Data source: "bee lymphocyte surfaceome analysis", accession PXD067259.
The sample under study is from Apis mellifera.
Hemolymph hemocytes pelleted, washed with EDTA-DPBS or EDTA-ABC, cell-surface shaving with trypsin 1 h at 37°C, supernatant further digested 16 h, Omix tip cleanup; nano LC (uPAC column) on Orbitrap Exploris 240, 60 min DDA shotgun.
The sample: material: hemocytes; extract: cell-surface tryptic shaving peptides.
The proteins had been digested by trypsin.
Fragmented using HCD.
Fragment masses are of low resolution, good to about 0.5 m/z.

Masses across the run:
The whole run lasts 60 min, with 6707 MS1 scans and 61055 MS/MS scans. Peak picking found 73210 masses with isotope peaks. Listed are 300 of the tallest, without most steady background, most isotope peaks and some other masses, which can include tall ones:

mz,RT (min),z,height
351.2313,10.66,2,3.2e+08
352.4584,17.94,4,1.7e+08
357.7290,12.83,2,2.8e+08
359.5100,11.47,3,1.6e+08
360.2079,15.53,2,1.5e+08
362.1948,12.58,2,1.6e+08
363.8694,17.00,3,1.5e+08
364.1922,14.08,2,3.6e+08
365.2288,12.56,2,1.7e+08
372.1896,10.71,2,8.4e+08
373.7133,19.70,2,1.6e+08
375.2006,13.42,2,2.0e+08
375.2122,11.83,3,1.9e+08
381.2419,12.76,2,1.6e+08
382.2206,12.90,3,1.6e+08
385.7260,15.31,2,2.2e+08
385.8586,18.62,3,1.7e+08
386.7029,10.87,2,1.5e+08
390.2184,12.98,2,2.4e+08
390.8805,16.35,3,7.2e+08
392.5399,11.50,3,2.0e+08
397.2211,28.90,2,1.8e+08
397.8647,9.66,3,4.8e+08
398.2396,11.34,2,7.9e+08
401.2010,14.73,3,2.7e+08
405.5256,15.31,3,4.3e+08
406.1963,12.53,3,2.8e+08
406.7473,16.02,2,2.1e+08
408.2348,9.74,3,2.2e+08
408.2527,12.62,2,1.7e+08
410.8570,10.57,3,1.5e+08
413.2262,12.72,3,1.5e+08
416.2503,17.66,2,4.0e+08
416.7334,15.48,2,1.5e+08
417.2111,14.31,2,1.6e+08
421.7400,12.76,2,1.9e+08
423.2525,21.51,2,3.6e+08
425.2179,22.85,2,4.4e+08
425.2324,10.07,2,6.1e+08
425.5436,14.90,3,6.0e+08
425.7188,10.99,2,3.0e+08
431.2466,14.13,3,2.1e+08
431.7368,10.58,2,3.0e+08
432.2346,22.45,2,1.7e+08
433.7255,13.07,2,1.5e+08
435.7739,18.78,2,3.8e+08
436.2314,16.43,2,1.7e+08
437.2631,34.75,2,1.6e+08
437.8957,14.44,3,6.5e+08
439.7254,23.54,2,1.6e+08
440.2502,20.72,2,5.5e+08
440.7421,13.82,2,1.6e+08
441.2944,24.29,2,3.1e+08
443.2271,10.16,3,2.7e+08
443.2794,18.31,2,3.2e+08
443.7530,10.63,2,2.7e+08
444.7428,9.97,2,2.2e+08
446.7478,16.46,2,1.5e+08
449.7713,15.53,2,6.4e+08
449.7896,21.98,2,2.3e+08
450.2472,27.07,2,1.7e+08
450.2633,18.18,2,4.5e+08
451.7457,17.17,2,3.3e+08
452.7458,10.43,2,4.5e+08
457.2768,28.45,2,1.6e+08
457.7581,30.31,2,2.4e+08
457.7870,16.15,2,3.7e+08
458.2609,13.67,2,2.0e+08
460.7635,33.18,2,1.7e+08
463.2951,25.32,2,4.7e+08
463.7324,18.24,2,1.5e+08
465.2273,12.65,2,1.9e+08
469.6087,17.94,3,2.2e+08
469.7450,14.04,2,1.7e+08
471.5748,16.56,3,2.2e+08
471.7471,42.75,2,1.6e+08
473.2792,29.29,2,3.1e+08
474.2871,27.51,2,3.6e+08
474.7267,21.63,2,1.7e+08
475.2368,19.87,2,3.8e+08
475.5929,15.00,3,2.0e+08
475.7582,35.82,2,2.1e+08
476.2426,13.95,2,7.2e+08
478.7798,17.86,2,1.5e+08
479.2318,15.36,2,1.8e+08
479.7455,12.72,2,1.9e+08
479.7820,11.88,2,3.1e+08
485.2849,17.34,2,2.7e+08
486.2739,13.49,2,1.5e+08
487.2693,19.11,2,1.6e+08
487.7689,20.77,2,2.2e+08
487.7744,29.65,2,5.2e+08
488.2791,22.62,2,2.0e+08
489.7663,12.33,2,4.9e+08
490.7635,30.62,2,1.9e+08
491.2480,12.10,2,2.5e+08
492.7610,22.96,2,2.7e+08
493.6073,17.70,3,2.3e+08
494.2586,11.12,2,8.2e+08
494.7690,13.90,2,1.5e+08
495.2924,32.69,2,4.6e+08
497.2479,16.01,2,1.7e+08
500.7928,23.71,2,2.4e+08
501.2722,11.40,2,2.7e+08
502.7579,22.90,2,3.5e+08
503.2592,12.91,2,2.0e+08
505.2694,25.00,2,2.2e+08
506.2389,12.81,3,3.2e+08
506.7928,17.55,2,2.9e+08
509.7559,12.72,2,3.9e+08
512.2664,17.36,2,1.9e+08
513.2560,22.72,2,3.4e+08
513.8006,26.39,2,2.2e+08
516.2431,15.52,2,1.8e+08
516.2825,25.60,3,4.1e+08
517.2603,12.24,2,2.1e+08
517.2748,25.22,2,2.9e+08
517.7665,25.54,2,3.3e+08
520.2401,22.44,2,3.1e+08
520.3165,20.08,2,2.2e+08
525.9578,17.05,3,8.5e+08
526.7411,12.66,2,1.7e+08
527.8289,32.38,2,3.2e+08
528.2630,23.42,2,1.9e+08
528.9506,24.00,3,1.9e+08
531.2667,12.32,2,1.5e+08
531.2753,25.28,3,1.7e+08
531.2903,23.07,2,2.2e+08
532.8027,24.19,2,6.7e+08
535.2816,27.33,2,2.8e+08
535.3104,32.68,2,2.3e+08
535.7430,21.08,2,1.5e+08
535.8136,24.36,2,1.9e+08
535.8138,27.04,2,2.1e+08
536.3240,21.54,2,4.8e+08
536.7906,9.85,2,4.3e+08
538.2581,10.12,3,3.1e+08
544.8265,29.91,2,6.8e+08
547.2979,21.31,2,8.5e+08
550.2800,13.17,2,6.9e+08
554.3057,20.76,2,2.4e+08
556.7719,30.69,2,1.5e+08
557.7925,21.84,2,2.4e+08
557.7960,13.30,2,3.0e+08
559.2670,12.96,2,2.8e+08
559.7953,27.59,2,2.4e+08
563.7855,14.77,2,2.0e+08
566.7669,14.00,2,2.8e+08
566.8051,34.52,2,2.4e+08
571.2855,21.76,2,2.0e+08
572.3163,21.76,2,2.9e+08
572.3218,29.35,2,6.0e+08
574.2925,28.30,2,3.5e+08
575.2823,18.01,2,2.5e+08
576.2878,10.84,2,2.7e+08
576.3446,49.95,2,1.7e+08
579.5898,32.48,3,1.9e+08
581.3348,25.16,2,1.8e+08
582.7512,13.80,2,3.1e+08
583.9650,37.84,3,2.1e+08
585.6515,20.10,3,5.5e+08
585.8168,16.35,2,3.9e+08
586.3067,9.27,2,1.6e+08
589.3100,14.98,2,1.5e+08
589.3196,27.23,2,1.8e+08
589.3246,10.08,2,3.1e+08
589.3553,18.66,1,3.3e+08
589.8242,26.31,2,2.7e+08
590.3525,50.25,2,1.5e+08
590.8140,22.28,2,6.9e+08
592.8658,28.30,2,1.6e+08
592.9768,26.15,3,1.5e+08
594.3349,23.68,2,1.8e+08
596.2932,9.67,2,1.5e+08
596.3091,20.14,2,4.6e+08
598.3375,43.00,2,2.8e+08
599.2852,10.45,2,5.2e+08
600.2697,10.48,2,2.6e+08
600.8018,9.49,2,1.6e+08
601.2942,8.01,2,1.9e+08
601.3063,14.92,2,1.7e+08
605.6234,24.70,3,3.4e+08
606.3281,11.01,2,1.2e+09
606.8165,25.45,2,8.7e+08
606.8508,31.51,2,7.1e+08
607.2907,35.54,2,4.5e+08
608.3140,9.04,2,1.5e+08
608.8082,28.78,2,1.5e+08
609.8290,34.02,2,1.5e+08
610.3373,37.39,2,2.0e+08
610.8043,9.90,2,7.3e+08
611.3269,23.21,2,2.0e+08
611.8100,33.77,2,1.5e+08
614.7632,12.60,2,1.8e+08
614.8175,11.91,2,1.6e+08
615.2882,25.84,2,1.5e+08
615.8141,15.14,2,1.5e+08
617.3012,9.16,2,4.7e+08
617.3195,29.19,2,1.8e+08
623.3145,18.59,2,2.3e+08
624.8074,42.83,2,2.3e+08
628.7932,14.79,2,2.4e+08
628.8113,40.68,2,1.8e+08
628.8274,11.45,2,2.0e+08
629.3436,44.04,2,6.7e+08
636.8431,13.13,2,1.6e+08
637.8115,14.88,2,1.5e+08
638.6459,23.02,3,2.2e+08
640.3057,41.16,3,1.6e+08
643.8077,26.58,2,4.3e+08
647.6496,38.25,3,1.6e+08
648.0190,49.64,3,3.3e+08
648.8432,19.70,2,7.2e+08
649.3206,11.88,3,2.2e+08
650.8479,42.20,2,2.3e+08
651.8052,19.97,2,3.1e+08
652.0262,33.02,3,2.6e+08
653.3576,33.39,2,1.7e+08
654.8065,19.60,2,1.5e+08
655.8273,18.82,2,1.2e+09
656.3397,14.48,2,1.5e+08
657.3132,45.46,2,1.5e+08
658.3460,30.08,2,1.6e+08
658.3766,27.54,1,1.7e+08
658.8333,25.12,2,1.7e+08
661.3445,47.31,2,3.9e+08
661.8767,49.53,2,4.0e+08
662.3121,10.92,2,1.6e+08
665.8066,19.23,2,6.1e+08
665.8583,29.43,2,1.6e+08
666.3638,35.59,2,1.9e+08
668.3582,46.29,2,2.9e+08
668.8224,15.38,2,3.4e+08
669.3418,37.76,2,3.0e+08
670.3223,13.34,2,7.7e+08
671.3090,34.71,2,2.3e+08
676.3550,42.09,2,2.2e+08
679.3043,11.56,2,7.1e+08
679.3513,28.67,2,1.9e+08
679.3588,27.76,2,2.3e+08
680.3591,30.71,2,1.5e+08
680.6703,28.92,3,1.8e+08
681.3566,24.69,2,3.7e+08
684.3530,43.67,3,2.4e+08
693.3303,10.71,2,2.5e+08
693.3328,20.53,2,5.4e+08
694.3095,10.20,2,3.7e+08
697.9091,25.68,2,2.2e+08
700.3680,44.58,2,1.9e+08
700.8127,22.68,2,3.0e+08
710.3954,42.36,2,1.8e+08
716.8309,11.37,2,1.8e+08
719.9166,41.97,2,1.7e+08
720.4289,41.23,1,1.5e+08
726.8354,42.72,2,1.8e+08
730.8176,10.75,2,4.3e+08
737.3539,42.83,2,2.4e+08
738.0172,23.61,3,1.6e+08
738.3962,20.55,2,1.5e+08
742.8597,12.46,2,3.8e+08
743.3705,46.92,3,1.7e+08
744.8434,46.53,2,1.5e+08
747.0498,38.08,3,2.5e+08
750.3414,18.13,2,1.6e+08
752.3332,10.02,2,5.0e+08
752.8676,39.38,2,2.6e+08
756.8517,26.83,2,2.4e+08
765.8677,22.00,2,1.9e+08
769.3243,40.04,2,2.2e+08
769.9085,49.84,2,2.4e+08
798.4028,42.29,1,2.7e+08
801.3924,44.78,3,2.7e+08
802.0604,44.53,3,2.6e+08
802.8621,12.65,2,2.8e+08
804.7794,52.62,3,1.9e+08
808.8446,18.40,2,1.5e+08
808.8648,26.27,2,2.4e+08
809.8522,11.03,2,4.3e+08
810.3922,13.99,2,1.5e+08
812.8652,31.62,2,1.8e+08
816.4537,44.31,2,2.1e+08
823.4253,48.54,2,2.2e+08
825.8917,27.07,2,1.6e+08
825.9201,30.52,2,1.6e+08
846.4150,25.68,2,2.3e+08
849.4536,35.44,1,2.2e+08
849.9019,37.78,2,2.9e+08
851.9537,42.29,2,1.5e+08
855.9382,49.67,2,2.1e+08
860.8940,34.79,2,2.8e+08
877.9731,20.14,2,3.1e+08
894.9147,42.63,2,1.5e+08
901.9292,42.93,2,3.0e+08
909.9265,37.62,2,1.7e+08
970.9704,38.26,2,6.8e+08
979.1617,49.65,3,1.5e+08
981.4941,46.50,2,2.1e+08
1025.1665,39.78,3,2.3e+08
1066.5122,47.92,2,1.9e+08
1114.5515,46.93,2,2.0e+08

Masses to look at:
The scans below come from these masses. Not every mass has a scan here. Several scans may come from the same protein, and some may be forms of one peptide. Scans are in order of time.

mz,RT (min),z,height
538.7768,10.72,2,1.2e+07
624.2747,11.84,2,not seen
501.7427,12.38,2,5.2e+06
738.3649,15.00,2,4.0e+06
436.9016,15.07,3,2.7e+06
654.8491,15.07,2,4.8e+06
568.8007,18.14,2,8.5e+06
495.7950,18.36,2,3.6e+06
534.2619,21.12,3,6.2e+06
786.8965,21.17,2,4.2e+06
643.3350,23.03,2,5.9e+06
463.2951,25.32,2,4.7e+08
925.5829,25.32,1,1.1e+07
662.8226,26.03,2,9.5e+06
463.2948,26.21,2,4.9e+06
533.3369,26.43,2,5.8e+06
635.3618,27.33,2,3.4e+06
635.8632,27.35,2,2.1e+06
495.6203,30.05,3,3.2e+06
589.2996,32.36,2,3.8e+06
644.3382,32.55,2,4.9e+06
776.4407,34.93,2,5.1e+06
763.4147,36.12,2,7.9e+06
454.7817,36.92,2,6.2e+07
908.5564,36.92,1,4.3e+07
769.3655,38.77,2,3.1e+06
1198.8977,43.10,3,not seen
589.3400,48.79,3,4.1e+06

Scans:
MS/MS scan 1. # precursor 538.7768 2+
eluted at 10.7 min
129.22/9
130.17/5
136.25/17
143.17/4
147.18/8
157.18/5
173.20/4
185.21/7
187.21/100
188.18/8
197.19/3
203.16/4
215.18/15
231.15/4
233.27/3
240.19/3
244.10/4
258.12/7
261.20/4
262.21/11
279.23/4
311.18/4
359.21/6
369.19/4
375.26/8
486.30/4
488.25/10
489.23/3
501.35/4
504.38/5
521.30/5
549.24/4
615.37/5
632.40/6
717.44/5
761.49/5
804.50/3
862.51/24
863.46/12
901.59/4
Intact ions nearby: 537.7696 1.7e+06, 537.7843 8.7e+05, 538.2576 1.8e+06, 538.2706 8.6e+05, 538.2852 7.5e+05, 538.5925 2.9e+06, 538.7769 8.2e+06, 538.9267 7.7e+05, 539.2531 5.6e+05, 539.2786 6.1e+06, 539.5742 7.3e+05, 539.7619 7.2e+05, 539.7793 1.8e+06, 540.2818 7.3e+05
Possible peptides:
  TLTEQEIDK, near certain, 99%
Source protein: Proteasome subunit alpha type (LOC100578243, A0A7M7L1X5)
Annotation:
mz,ion
147.18,y1
262.21,y2
375.26,y3
504.38,y4
632.40,y5
761.49,y6
862.51,y7
488.25,y8²⁺
215.18,b2
129.22,y1-H2O
486.30,y4-H2O
615.37,y5-NH3
197.19,b2-H2O
187.21,a2
863.46,y7 13C

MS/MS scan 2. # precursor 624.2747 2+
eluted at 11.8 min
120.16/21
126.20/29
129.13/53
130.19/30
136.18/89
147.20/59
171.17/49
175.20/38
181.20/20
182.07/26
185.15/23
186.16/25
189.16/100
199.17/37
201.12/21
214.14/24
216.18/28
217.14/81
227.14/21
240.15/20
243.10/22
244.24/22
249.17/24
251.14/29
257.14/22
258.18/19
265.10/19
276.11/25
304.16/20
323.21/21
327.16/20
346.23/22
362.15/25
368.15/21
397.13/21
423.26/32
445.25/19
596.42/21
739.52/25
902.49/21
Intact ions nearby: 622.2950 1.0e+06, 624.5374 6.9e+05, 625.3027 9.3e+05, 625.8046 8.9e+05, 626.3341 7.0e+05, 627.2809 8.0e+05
Possible peptides:
  SEEYSTQFEK, near certain, 99%
Source protein: Uncharacterized protein LOC102655284 (LOC102655284, A0A7M7GZY7)
Annotation:
mz,ion
147.20,y1
276.11,y2
423.26,y3
739.52,y6
902.49,y7
217.14,b2
346.23,b3
596.42,b5
129.13,y1-H2O
199.17,b2-H2O
189.16,a2
120.16,Imm-F
136.18,Imm-Y

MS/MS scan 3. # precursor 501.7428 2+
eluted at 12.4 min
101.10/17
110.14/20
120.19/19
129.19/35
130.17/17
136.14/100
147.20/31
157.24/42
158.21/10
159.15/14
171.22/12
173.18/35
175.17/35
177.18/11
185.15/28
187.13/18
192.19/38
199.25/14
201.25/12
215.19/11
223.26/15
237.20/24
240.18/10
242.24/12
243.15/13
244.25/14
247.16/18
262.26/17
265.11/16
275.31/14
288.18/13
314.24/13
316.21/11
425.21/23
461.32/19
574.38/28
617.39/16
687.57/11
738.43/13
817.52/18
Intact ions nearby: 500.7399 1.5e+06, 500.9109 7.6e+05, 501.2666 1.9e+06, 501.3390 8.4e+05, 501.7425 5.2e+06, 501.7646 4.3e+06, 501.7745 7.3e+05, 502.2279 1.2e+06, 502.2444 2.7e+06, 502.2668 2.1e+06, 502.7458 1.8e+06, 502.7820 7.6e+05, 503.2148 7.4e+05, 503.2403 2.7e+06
Possible peptides:
  YTALEYDK, likely, 75%
Source protein: Bifunctional glutamate/proline--tRNA ligase (LOC725395, A0A7M7SS21), if the peptide is right
Annotation:
mz,ion
147.20,y1
262.26,y2
425.21,y3
738.43,y6
265.11,b2
129.19,y1-H2O
244.25,y2-H2O
247.16,b2-H2O
237.20,a2

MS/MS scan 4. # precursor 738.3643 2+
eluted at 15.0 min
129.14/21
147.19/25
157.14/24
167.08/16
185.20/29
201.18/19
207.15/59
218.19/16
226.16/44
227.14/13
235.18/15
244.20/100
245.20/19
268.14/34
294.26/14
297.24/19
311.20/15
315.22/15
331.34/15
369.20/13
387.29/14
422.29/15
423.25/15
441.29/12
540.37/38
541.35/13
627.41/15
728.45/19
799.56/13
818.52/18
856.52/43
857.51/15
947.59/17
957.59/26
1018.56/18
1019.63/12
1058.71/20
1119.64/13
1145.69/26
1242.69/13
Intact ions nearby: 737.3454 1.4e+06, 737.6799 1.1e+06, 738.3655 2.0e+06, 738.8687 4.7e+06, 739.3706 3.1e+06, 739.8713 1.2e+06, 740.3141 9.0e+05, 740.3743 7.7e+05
Possible peptides:
  ENLTAEEQTEIAK, near certain, 99%
Source protein: Uncharacterized protein LOC102655284 (LOC102655284, A0A7M7GZY7)
Annotation:
mz,ion
147.19,y1
218.19,y2
331.34,y3
818.52,y7
947.59,y8
1018.56,y9
1119.64,y10
244.20,b2
1145.69,b10
129.14,y1-H2O
201.18,y2-NH3
226.16,b2-H2O
441.29,b4-NH3
1019.63,y9 13C

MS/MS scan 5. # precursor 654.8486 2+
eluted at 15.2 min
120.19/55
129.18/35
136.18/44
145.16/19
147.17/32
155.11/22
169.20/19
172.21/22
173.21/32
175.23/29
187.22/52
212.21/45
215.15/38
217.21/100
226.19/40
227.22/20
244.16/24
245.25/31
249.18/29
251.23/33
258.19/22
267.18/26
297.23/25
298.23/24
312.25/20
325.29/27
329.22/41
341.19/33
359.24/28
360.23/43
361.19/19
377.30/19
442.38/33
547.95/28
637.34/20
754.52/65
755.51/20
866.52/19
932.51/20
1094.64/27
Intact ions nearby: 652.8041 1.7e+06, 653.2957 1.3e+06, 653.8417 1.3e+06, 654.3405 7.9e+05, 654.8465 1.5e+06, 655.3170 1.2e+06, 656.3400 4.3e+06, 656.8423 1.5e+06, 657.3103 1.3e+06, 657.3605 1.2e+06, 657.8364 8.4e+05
Possible peptides:
  ITPNEPNTGPLR, near certain, 99%
Source protein: FIT family protein CG10671 (551499, A0A7M7GR65)
Annotation:
mz,ion
175.23,y1
442.38,y4
329.22,y6²⁺
754.52,y7
1094.64,y10
547.95,y10²⁺
215.15,b2
312.25,b3
866.52,y8-NH3
187.22,a2
755.51,y7 13C

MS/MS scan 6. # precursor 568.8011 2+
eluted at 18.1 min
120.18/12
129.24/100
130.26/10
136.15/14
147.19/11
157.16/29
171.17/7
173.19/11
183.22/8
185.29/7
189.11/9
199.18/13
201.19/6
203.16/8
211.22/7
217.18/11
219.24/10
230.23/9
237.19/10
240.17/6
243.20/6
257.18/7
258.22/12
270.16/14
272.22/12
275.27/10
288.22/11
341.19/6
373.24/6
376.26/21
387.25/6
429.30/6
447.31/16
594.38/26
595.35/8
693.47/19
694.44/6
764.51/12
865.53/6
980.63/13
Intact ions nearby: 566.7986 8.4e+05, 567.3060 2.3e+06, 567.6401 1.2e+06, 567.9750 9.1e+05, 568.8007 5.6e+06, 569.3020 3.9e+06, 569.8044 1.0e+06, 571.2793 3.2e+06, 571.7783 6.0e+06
Possible peptides:
  GVDTAVFATQK, near certain, 99%
Source protein: Proteasome subunit alpha type (LOC100578243, A0A7M7L1X5)
Annotation:
mz,ion
147.19,y1
275.27,y2
376.26,y3
447.31,y4
594.38,y5
693.47,y6
764.51,y7
865.53,y8
980.63,y9
157.16,b2
272.22,b3
373.24,b4
257.18,y2-H2O
258.22,y2-NH3
429.30,y4-H2O
129.24,a2
120.18,Imm-F
595.35,y5 13C
694.44,y6 13C

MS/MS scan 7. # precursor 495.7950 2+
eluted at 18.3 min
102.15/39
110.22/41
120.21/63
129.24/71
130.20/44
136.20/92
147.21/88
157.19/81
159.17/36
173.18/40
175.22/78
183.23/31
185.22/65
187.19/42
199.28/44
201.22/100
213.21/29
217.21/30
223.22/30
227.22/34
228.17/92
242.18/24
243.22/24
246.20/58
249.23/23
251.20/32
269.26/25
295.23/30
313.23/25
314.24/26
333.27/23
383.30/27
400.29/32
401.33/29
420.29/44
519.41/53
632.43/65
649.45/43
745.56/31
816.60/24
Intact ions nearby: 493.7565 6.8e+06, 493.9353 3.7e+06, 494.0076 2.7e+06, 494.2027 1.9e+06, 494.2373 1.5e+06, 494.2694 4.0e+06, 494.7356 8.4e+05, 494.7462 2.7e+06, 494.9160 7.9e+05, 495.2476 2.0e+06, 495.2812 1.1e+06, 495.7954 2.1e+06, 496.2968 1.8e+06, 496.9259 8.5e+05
Possible peptides:
  SSALLVSSVK, near certain, 99%
Source protein: Uncharacterized protein LOC102655284 (LOC102655284, A0A7M7GZY7)
Annotation:
mz,ion
333.27,y3
420.29,y4
519.41,y5
632.43,y6
745.56,y7
816.60,y8
175.22,b2
129.24,y1-H2O
157.19,b2-H2O
147.21,y1 or a2
228.17,b3-H2O or y2-H2O
246.20,b3 or y2

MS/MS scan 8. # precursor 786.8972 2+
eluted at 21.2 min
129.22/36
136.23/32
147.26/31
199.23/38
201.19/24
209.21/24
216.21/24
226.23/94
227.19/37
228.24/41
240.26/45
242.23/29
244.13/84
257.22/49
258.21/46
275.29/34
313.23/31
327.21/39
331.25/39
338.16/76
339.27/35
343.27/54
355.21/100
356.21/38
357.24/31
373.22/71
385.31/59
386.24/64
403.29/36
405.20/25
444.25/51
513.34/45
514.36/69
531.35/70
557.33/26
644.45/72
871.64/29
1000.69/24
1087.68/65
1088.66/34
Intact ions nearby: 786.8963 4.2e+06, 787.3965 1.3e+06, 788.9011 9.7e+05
Possible peptides:
  ENELSENIIQQQK, near certain, 99%
Source protein: Bifunctional glutamate/proline--tRNA ligase (LOC725395, A0A7M7SS21)
Annotation:
mz,ion
147.26,y1
275.29,y2
403.29,y3
531.35,y4
644.45,y5
871.64,y7
1000.69,y8
1087.68,y9
244.13,b2
373.22,b3
257.22,y2-H2O
385.31,y3-H2O
513.34,y4-H2O
226.23,b2-H2O
355.21,b3-H2O
216.21,a2
1088.66,y9 13C

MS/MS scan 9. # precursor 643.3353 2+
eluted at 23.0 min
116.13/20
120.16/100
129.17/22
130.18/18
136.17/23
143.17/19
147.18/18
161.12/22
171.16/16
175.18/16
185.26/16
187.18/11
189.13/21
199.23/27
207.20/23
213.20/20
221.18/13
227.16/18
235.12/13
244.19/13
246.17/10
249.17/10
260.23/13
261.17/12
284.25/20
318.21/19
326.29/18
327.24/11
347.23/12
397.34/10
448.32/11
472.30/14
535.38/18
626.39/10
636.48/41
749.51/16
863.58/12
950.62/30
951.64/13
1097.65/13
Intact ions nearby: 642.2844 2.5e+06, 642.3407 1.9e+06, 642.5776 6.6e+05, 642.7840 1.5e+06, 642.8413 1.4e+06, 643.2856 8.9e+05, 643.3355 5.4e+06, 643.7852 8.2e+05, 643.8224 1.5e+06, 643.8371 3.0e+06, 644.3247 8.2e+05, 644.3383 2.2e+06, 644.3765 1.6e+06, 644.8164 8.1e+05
Possible peptides:
  STFSNITSTSIK, near certain, 99%
Source protein: Bifunctional glutamate/proline--tRNA ligase (LOC725395, A0A7M7SS21)
Annotation:
mz,ion
147.18,y1
260.23,y2
347.23,y3
448.32,y4
535.38,y5
636.48,y6
749.51,y7
863.58,y8
950.62,y9
1097.65,y10
189.13,b2
129.17,y1-H2O
171.16,b2-H2O
318.21,b3-H2O
161.12,a2
120.16,Imm-F
951.64,y9 13C

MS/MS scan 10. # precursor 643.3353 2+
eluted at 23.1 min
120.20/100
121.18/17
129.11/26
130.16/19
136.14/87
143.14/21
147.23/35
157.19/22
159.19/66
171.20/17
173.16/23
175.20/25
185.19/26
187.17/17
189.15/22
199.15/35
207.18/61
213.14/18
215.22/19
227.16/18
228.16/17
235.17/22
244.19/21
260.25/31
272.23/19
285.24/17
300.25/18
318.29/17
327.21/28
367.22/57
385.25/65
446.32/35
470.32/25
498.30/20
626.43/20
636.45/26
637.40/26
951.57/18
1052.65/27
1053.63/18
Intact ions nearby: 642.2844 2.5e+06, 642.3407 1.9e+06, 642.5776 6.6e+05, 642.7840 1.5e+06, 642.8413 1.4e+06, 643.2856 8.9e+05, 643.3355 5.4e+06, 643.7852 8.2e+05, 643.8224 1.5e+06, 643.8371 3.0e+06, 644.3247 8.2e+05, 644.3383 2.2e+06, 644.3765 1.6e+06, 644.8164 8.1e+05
The same precursor as scan 9 and at about the same time. The peaks in common include that scan's b2, y1, y2 and y6.
Possible peptides:
  STFSNITSTSIK, very likely, 90%
Source protein: Bifunctional glutamate/proline--tRNA ligase (LOC725395, A0A7M7SS21)
Annotation:
mz,ion
147.23,y1
260.25,y2
636.45,y6
189.15,b2
129.11,y1-H2O
171.20,b2-H2O
318.29,b3-H2O
120.20,Imm-F

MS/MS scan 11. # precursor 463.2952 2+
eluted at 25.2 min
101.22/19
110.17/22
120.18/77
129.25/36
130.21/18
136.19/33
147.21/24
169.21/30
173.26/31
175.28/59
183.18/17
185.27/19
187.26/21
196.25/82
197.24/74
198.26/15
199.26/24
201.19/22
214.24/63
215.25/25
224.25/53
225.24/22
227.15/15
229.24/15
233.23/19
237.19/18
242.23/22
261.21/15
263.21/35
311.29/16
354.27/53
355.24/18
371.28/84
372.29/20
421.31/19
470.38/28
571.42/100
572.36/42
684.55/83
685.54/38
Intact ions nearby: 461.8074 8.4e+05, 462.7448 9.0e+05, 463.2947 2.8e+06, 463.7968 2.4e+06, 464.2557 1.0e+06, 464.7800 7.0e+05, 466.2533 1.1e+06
Possible peptides:
  QLITVPVR, near certain, 99%
Source protein: Secapin-3 (H9KB88)
Annotation:
mz,ion
175.28,y1
371.28,y3
470.38,y4
571.42,y5
684.55,y6
242.23,b2
224.25,b2-H2O
101.22,a1
214.24,a2
372.29,y3 13C
572.36,y5 13C
685.54,y6 13C

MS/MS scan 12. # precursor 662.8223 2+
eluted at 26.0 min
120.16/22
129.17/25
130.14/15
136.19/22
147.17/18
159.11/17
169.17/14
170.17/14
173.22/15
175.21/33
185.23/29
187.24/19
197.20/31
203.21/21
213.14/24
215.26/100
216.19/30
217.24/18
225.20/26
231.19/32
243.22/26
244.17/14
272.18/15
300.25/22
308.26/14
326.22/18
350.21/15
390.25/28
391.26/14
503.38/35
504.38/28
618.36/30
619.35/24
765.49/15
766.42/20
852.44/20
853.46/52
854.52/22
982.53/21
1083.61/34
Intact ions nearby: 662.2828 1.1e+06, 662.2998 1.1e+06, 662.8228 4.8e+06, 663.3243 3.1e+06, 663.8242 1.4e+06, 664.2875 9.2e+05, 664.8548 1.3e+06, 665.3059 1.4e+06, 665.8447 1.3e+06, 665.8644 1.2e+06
Possible peptides:
  ELTESFDITNR, near certain, 99%
Source protein: Secapin-3 (H9KB88)
Annotation:
mz,ion
175.21,y1
390.25,y3
503.38,y4
618.36,y5
765.49,y6
852.44,y7
243.22,b2
272.18,y2-NH3
225.20,b2-H2O
326.22,b3-H2O
215.26,a2
120.16,Imm-F

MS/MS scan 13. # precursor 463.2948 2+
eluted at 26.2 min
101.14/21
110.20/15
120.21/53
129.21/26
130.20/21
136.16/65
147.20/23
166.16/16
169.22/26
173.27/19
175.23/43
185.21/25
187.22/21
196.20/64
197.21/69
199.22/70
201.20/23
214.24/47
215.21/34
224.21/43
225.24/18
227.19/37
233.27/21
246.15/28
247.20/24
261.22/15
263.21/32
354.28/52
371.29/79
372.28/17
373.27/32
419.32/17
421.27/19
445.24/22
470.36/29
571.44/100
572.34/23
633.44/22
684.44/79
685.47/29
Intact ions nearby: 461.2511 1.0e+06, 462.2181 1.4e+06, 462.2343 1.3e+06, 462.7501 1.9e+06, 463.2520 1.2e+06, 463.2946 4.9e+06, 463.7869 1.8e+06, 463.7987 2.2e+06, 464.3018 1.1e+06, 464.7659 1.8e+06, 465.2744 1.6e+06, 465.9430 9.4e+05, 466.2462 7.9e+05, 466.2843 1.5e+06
The same precursor as scan 11. Shared peaks include scan 11's y1, y3, y4, y5 and y6.
Possible peptides:
  QLITVPVR, near certain, 99%
Source protein: Secapin-3 (H9KB88)
Annotation:
mz,ion
175.23,y1
371.29,y3
470.36,y4
571.44,y5
684.44,y6
224.21,b2-H2O
101.14,a1
214.24,a2
372.28,y3 13C
572.34,y5 13C
685.47,y6 13C

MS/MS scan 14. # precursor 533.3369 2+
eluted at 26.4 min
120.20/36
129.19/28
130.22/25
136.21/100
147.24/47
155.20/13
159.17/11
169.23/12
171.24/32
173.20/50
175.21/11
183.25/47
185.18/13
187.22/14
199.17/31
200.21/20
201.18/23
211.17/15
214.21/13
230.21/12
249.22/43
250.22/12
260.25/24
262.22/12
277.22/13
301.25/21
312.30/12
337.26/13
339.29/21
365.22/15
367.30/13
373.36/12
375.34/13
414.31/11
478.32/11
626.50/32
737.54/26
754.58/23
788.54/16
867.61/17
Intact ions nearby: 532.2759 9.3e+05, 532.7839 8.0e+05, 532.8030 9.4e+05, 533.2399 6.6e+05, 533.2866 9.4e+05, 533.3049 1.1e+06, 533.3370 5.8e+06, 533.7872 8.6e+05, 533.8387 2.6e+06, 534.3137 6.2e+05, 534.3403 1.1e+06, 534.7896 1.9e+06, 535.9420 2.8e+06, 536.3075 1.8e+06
Possible peptides:
  TPIQGPVILK, near certain, 99%
Source protein: Uncharacterized protein LOC102655284 (LOC102655284, A0A7M7GZY7)
Annotation:
mz,ion
147.24,y1
260.25,y2
373.36,y3
626.50,y6
754.58,y7
867.61,y8
199.17,b2
312.30,b3
129.19,y1-H2O
737.54,y7-NH3
788.54,b8-H2O
171.24,a2

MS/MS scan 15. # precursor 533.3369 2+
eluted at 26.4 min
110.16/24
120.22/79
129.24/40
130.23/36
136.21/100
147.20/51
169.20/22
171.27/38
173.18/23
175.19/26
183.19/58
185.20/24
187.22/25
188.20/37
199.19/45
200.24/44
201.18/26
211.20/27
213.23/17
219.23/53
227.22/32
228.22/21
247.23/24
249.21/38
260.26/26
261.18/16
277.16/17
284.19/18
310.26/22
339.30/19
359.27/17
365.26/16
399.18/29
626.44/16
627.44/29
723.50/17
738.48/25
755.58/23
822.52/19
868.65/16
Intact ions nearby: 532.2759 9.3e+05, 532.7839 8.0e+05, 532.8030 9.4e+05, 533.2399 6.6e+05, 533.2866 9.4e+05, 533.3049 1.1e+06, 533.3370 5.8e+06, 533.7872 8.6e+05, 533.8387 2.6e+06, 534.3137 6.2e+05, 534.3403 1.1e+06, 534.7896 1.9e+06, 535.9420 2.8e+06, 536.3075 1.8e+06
The same precursor as scan 14 and at about the same time. The peaks in common include scan 14's b2, y1, y2 and y6.
Possible peptides:
  TPIQGPVILK, very likely, 90%
Source protein: Uncharacterized protein LOC102655284 (LOC102655284, A0A7M7GZY7)
Annotation:
mz,ion
147.20,y1
260.26,y2
626.44,y6
199.19,b2
129.24,y1-H2O
171.27,a2
284.19,a3

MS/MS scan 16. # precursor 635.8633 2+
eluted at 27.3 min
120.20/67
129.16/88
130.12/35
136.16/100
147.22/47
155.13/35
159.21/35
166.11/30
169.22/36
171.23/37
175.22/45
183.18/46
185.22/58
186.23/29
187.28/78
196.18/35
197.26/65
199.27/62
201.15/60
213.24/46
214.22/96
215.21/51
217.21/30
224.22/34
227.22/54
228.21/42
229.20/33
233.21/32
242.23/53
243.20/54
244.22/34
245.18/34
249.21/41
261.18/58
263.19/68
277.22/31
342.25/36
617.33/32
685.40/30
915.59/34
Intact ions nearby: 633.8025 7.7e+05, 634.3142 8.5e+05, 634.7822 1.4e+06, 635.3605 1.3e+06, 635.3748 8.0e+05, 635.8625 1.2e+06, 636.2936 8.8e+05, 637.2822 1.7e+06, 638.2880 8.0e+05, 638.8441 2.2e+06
Possible peptides:
  QIIGQLNLENK via the M+1 peak, near certain, 99%
Source protein: Bifunctional glutamate/proline--tRNA ligase (LOC725395, A0A7M7SS21)
Annotation:
mz,ion
147.22,y1
261.18,y2
617.33,y5
915.59,y8
242.23,b2
129.16,y1-H2O
243.20,y2-H2O
224.22,b2-H2O
214.22,a2

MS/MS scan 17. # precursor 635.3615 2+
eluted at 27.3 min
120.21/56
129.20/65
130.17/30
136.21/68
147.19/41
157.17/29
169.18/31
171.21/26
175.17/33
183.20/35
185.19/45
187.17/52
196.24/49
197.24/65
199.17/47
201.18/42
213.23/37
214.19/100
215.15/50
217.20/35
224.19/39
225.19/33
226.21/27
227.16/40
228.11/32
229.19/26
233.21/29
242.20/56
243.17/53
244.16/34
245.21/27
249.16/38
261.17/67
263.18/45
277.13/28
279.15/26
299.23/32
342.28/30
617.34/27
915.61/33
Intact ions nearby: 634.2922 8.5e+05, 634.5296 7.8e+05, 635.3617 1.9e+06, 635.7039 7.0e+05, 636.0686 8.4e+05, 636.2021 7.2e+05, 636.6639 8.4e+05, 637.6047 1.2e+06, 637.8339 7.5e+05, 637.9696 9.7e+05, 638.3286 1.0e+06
Possible peptides:
  QIIGQLNLENK, near certain, 99%
Source protein: Bifunctional glutamate/proline--tRNA ligase (LOC725395, A0A7M7SS21)
Annotation:
mz,ion
147.19,y1
261.17,y2
617.34,y5
915.61,y8
242.20,b2
129.20,y1-H2O
224.19,b2-H2O
214.19,a2

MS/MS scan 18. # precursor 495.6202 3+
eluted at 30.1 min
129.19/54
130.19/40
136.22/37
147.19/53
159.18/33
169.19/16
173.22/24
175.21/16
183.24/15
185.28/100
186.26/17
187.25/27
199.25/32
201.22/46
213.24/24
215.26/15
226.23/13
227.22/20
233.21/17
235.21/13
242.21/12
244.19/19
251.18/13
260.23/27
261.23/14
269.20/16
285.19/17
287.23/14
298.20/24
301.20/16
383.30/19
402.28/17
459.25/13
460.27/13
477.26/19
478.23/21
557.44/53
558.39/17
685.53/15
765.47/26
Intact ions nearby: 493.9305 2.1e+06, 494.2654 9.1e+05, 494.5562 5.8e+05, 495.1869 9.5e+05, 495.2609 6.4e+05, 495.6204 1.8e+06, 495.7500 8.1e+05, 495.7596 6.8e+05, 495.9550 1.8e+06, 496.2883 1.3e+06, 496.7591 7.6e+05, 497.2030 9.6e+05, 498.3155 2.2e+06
Possible peptides:
  IVTGQDWKPSILK, near certain, 99%
Source protein: Bifunctional glutamate/proline--tRNA ligase (LOC725395, A0A7M7SS21)
Annotation:
mz,ion
147.19,y1
260.23,y2
187.25,y3²⁺
460.27,y4
557.44,y5
685.53,y6
213.24,b2
129.19,y1-H2O
242.21,y2-H2O
185.28,a2
159.18,Imm-W
558.39,y5 13C

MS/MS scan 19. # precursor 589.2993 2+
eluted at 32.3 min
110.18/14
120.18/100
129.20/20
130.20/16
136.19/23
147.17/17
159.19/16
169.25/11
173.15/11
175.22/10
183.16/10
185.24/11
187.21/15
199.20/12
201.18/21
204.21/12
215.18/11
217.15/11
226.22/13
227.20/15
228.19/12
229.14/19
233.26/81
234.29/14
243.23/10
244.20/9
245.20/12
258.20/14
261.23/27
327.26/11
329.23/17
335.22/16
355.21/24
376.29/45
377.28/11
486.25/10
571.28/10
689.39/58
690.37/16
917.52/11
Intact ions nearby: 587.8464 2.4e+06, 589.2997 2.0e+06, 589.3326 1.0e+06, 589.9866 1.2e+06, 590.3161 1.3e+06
Possible peptides:
  FIDLPGAEMGK, near certain, 99%
Source protein: Bifunctional glutamate/proline--tRNA ligase (LOC725395, A0A7M7SS21)
Annotation:
mz,ion
147.17,y1
204.21,y2
335.22,y3
689.39,y7
917.52,y9
261.23,b2
376.29,b3
129.20,y1-H2O
187.21,y2-NH3
243.23,b2-H2O
233.26,a2
377.28,b3 13C
690.37,y7 13C

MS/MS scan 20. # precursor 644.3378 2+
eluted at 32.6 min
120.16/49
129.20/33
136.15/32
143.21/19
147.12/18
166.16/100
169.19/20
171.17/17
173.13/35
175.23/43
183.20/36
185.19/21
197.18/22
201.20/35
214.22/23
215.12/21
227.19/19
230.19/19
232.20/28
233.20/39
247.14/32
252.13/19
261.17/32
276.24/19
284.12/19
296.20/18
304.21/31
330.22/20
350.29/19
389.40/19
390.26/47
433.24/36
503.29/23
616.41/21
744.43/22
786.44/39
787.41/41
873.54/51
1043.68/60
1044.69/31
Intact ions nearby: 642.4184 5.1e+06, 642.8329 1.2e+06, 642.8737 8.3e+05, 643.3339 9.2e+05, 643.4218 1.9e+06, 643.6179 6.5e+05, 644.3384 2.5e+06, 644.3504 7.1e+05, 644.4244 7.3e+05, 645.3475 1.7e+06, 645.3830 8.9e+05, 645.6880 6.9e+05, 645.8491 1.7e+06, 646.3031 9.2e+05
Possible peptides:
  LFQLPNEVDGR, near certain, 98%
Source protein: Uncharacterized protein LOC102655284 (LOC102655284, A0A7M7GZY7)
Annotation:
mz,ion
175.23,y1
232.20,y2
786.44,y7
261.17,b2
389.40,b3
214.22,y2-H2O
330.22,y3-NH3
233.20,a2
120.16,Imm-F

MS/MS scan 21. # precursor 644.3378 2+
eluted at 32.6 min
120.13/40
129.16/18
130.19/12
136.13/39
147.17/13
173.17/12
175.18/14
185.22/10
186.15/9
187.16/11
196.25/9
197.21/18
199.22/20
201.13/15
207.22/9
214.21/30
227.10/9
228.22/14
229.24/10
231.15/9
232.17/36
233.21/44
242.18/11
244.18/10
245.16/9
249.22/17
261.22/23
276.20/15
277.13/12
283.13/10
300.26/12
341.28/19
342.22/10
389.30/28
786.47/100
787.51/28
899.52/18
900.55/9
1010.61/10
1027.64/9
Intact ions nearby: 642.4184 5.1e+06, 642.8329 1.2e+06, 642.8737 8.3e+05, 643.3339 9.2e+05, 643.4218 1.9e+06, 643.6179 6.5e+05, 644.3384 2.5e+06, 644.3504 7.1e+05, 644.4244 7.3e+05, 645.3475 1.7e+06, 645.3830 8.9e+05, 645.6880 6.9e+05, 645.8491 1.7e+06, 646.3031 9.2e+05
The same precursor as scan 20 and at about the same time. Recurring here: that scan's b2, b3, y1, y2 and y7.
Possible peptides:
  LFQLPNEVDGR, near certain, 99%
Source protein: Uncharacterized protein LOC102655284 (LOC102655284, A0A7M7GZY7)
Annotation:
mz,ion
175.18,y1
232.17,y2
786.47,y7
899.52,y8
1027.64,y9
261.22,b2
389.30,b3
214.21,y2-H2O
233.21,a2
120.13,Imm-F
787.51,y7 13C
900.55,y8 13C

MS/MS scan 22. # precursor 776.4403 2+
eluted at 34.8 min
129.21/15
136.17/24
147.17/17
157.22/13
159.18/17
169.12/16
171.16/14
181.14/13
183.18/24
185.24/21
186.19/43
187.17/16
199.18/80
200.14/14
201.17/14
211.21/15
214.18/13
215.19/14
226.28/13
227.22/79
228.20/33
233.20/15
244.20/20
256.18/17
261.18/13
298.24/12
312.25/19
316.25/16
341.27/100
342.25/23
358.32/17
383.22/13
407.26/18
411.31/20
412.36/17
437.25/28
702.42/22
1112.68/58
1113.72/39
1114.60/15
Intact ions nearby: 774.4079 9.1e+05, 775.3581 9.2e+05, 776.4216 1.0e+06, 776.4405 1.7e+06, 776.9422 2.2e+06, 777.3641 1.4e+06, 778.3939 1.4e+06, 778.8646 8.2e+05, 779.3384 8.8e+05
Possible peptides:
  LLNVPTIVSEQNPK, near certain, 99%
Source protein: Isochorismatase domain-containing protein 1 (410420, A0A7M7TF65)
Annotation:
mz,ion
147.17,y1
244.20,y2
358.32,y3
702.42,y6
1112.68,y10
227.22,b2
341.27,b3
129.21,y1-H2O
226.28,y2-H2O
199.18,a2
1113.72,y10 13C

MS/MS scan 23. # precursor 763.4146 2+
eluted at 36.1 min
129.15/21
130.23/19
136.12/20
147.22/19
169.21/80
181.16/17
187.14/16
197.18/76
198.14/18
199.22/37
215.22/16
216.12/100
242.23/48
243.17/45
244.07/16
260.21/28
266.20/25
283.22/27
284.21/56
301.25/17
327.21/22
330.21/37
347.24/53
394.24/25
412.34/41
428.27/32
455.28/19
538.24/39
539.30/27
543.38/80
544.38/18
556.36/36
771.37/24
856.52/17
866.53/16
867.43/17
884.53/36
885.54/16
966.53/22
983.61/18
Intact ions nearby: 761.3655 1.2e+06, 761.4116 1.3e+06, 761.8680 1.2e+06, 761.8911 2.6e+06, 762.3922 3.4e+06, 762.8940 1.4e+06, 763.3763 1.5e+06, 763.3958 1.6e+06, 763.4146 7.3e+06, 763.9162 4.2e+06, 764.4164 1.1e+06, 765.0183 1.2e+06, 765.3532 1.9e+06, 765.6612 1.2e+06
Possible peptides:
  TPTQQTNLVPVSQL, near certain, 99%
Source protein: Isochorismatase domain-containing protein 1 (410420, A0A7M7TF65)
Annotation:
mz,ion
260.21,y2
347.24,y3
543.38,y5
199.22,b2
428.27,b4
556.36,b5
771.37,b7
884.53,b8
983.61,b9
242.23,y2-H2O
330.21,y3-NH3
181.16,b2-H2O
283.22,b3-NH3
538.24,b5-H2O
866.53,b8-H2O
867.43,b8-NH3
966.53,b9-NH3
856.52,a8
544.38,y5 13C
885.54,b8 13C

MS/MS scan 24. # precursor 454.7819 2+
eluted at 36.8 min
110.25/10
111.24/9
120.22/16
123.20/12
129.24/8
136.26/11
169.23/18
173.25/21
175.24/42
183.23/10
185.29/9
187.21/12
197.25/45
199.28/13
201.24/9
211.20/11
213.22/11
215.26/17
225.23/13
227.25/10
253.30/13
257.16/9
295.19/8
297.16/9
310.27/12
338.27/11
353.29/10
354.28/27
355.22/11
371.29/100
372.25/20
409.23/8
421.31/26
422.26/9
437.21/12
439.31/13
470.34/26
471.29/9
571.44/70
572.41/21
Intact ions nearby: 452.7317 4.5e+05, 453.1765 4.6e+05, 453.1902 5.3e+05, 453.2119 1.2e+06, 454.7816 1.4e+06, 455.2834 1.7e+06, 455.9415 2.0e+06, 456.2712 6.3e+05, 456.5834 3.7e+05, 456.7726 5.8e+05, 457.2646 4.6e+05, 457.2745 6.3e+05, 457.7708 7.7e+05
Against scan 13, this peptide measures about 17.03 Da lighter. The peaks in common include that scan's y1, y3, y4 and y5.
Possible peptides:
  (-17.03)-QLITVPVR, near certain, 99%
Source protein: Secapin-3 (H9KB88)
Annotation:
mz,ion
175.24,y1
371.29,y3
470.34,y4
571.44,y5
225.23,b2
338.27,b3
439.31,b4
353.29,y3-H2O
354.28,y3-NH3
421.31,b4-H2O
197.25,a2
310.27,a3
372.25,y3 13C
471.29,y4 13C
572.41,y5 13C

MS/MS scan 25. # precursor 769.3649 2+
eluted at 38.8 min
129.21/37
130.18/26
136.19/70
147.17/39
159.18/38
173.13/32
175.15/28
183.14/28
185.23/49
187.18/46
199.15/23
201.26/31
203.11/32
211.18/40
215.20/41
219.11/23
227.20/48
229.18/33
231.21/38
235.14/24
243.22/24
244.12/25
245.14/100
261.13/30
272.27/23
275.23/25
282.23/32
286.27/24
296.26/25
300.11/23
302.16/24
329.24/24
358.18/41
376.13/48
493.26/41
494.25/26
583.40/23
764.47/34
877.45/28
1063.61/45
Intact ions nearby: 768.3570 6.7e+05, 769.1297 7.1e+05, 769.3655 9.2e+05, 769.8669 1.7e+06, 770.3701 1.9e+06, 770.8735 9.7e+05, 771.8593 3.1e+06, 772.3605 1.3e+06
Possible peptides:
  EDMVGELGTLSMGAK, near certain, 99%
Source protein: Bifunctional glutamate/proline--tRNA ligase (LOC725395, A0A7M7SS21)
Annotation:
mz,ion
147.17,y1
275.23,y3
493.26,y5
764.47,y8
877.45,y9
1063.61,y11
245.14,b2
376.13,b3
129.21,y1-H2O
227.20,b2-H2O
358.18,b3-H2O

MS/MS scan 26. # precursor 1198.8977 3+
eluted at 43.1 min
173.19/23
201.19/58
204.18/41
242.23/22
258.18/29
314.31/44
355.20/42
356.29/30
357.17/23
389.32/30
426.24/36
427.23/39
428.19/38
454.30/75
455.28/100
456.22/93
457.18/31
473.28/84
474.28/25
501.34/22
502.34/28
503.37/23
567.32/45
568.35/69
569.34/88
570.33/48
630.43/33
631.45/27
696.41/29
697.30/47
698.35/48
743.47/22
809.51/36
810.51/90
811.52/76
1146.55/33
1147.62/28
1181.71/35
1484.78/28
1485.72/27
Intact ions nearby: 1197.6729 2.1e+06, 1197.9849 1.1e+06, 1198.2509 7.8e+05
Possible peptides:
  SLIIDGSGLNHEDPTDAFIISNHSEVNEDSPNR via the M+2 peak, toss-up, 50%
Source protein: Uncharacterized protein LOC102655284 (LOC102655284, A0A7M7GZY7), if the peptide is right
Annotation:
mz,ion
473.28,y4
1146.55,y10
1484.78,y13
201.19,b2
314.31,b3
427.23,b4
743.47,b8
455.28,y4-H2O
173.19,a2
474.28,y4 13C
1147.62,y10 13C
1485.72,y13 13C

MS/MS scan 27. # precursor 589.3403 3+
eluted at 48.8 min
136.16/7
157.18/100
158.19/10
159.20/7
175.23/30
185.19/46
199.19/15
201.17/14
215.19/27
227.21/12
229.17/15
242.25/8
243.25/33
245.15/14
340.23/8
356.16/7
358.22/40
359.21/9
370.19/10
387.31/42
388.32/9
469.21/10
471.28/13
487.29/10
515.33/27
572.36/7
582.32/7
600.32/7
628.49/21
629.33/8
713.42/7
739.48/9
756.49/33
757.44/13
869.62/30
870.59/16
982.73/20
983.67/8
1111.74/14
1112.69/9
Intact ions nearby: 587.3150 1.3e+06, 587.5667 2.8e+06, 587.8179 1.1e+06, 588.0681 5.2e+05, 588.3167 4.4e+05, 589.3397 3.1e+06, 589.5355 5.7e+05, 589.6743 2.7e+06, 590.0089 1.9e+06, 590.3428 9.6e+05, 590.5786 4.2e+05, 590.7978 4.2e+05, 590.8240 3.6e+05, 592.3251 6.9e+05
Possible peptides:
  AILEDLELLQIKPDR, near certain, 99%
Source protein: Bifunctional glutamate/proline--tRNA ligase (LOC725395, A0A7M7SS21)
Annotation:
mz,ion
175.23,y1
387.31,y3
515.33,y4
628.49,y5
756.49,y6
869.62,y7
982.73,y8
1111.74,y9
185.19,b2
370.19,y3-NH3
157.18,a2 or y1-H2O
388.32,y3 13C
629.33,y5 13C
757.44,y6 13C
870.59,y7 13C
983.67,y8 13C
1112.69,y9 13C

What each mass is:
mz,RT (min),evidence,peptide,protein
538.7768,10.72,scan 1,TLTEQEIDK,Proteasome subunit alpha type (A0A7M7L1X5)
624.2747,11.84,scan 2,SEEYSTQFEK,Uncharacterized protein LOC102655284 (A0A7M7GZY7)
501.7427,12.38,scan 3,YTALEYDK (uncertain),"Bifunctional glutamate/proline--tRNA ligase (A0A7M7SS21), if the peptide is right"
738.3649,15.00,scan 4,ENLTAEEQTEIAK,Uncharacterized protein LOC102655284 (A0A7M7GZY7)
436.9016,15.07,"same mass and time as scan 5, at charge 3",ITPNEPNTGPLR,FIT family protein CG10671 (A0A7M7GR65)
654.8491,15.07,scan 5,ITPNEPNTGPLR,FIT family protein CG10671 (A0A7M7GR65)
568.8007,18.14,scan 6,GVDTAVFATQK,Proteasome subunit alpha type (A0A7M7L1X5)
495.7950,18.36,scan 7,SSALLVSSVK,Uncharacterized protein LOC102655284 (A0A7M7GZY7)
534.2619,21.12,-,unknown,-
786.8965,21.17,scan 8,ENELSENIIQQQK,Bifunctional glutamate/proline--tRNA ligase (A0A7M7SS21)
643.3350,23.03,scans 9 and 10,STFSNITSTSIK,Bifunctional glutamate/proline--tRNA ligase (A0A7M7SS21)
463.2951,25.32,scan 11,QLITVPVR,Secapin-3 (H9KB88)
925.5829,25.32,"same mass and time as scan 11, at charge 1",QLITVPVR,Secapin-3 (H9KB88)
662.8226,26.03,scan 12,ELTESFDITNR,Secapin-3 (H9KB88)
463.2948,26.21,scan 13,QLITVPVR,Secapin-3 (H9KB88)
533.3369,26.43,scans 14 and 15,TPIQGPVILK,Uncharacterized protein LOC102655284 (A0A7M7GZY7)
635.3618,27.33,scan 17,QIIGQLNLENK,Bifunctional glutamate/proline--tRNA ligase (A0A7M7SS21)
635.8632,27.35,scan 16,QIIGQLNLENK via the M+1 peak,Bifunctional glutamate/proline--tRNA ligase (A0A7M7SS21)
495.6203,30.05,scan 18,IVTGQDWKPSILK,Bifunctional glutamate/proline--tRNA ligase (A0A7M7SS21)
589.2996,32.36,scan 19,FIDLPGAEMGK,Bifunctional glutamate/proline--tRNA ligase (A0A7M7SS21)
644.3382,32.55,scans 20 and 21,LFQLPNEVDGR,Uncharacterized protein LOC102655284 (A0A7M7GZY7)
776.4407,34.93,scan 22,LLNVPTIVSEQNPK,Isochorismatase domain-containing protein 1 (A0A7M7TF65)
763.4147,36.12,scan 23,TPTQQTNLVPVSQL,Isochorismatase domain-containing protein 1 (A0A7M7TF65)
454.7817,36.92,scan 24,(-17.03)-QLITVPVR,Secapin-3 (H9KB88)
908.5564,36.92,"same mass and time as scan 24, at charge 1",(-17.03)-QLITVPVR,Secapin-3 (H9KB88)
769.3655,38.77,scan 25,EDMVGELGTLSMGAK,Bifunctional glutamate/proline--tRNA ligase (A0A7M7SS21)
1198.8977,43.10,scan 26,SLIIDGSGLNHEDPTDAFIISNHSEVNEDSPNR via the M+2 peak (uncertain),"Uncharacterized protein LOC102655284 (A0A7M7GZY7), if the peptide is right"
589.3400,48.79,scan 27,AILEDLELLQIKPDR,Bifunctional glutamate/proline--tRNA ligase (A0A7M7SS21)

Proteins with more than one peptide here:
- Scans 1 and 6: 2 peptides of Proteasome subunit alpha type (LOC100578243, A0A7M7L1X5). These scans cover residues 44-54 and 229-237 of its 246 residues.
- Scans 2, 4, 7, 14, 15, 20 and 21: 5 peptides of Uncharacterized protein LOC102655284 (LOC102655284, A0A7M7GZY7). These scans cover residues 38-47, 122-134, 164-184 and 356-365 of its 481 residues. Scan 26 may belong here too.
- Scans 8, 9, 10, 16, 17, 18, 19, 25 and 27: 7 peptides of Bifunctional glutamate/proline--tRNA ligase (LOC725395, A0A7M7SS21). These scans cover residues 205-215, 269-283, 606-616, 736-747, 776-788, 880-892 and 1517-1531 of its 1567 residues. Scan 3 may belong here too.
- Scans 11, 12, 13 and 24: 2 peptides of Secapin-3 (H9KB88). These scans cover residues 80-98 of its 115 residues.
- Scans 22 and 23: 2 peptides of Isochorismatase domain-containing protein 1 (410420, A0A7M7TF65). These scans cover residues 49-62 and 190-203 of its 203 residues.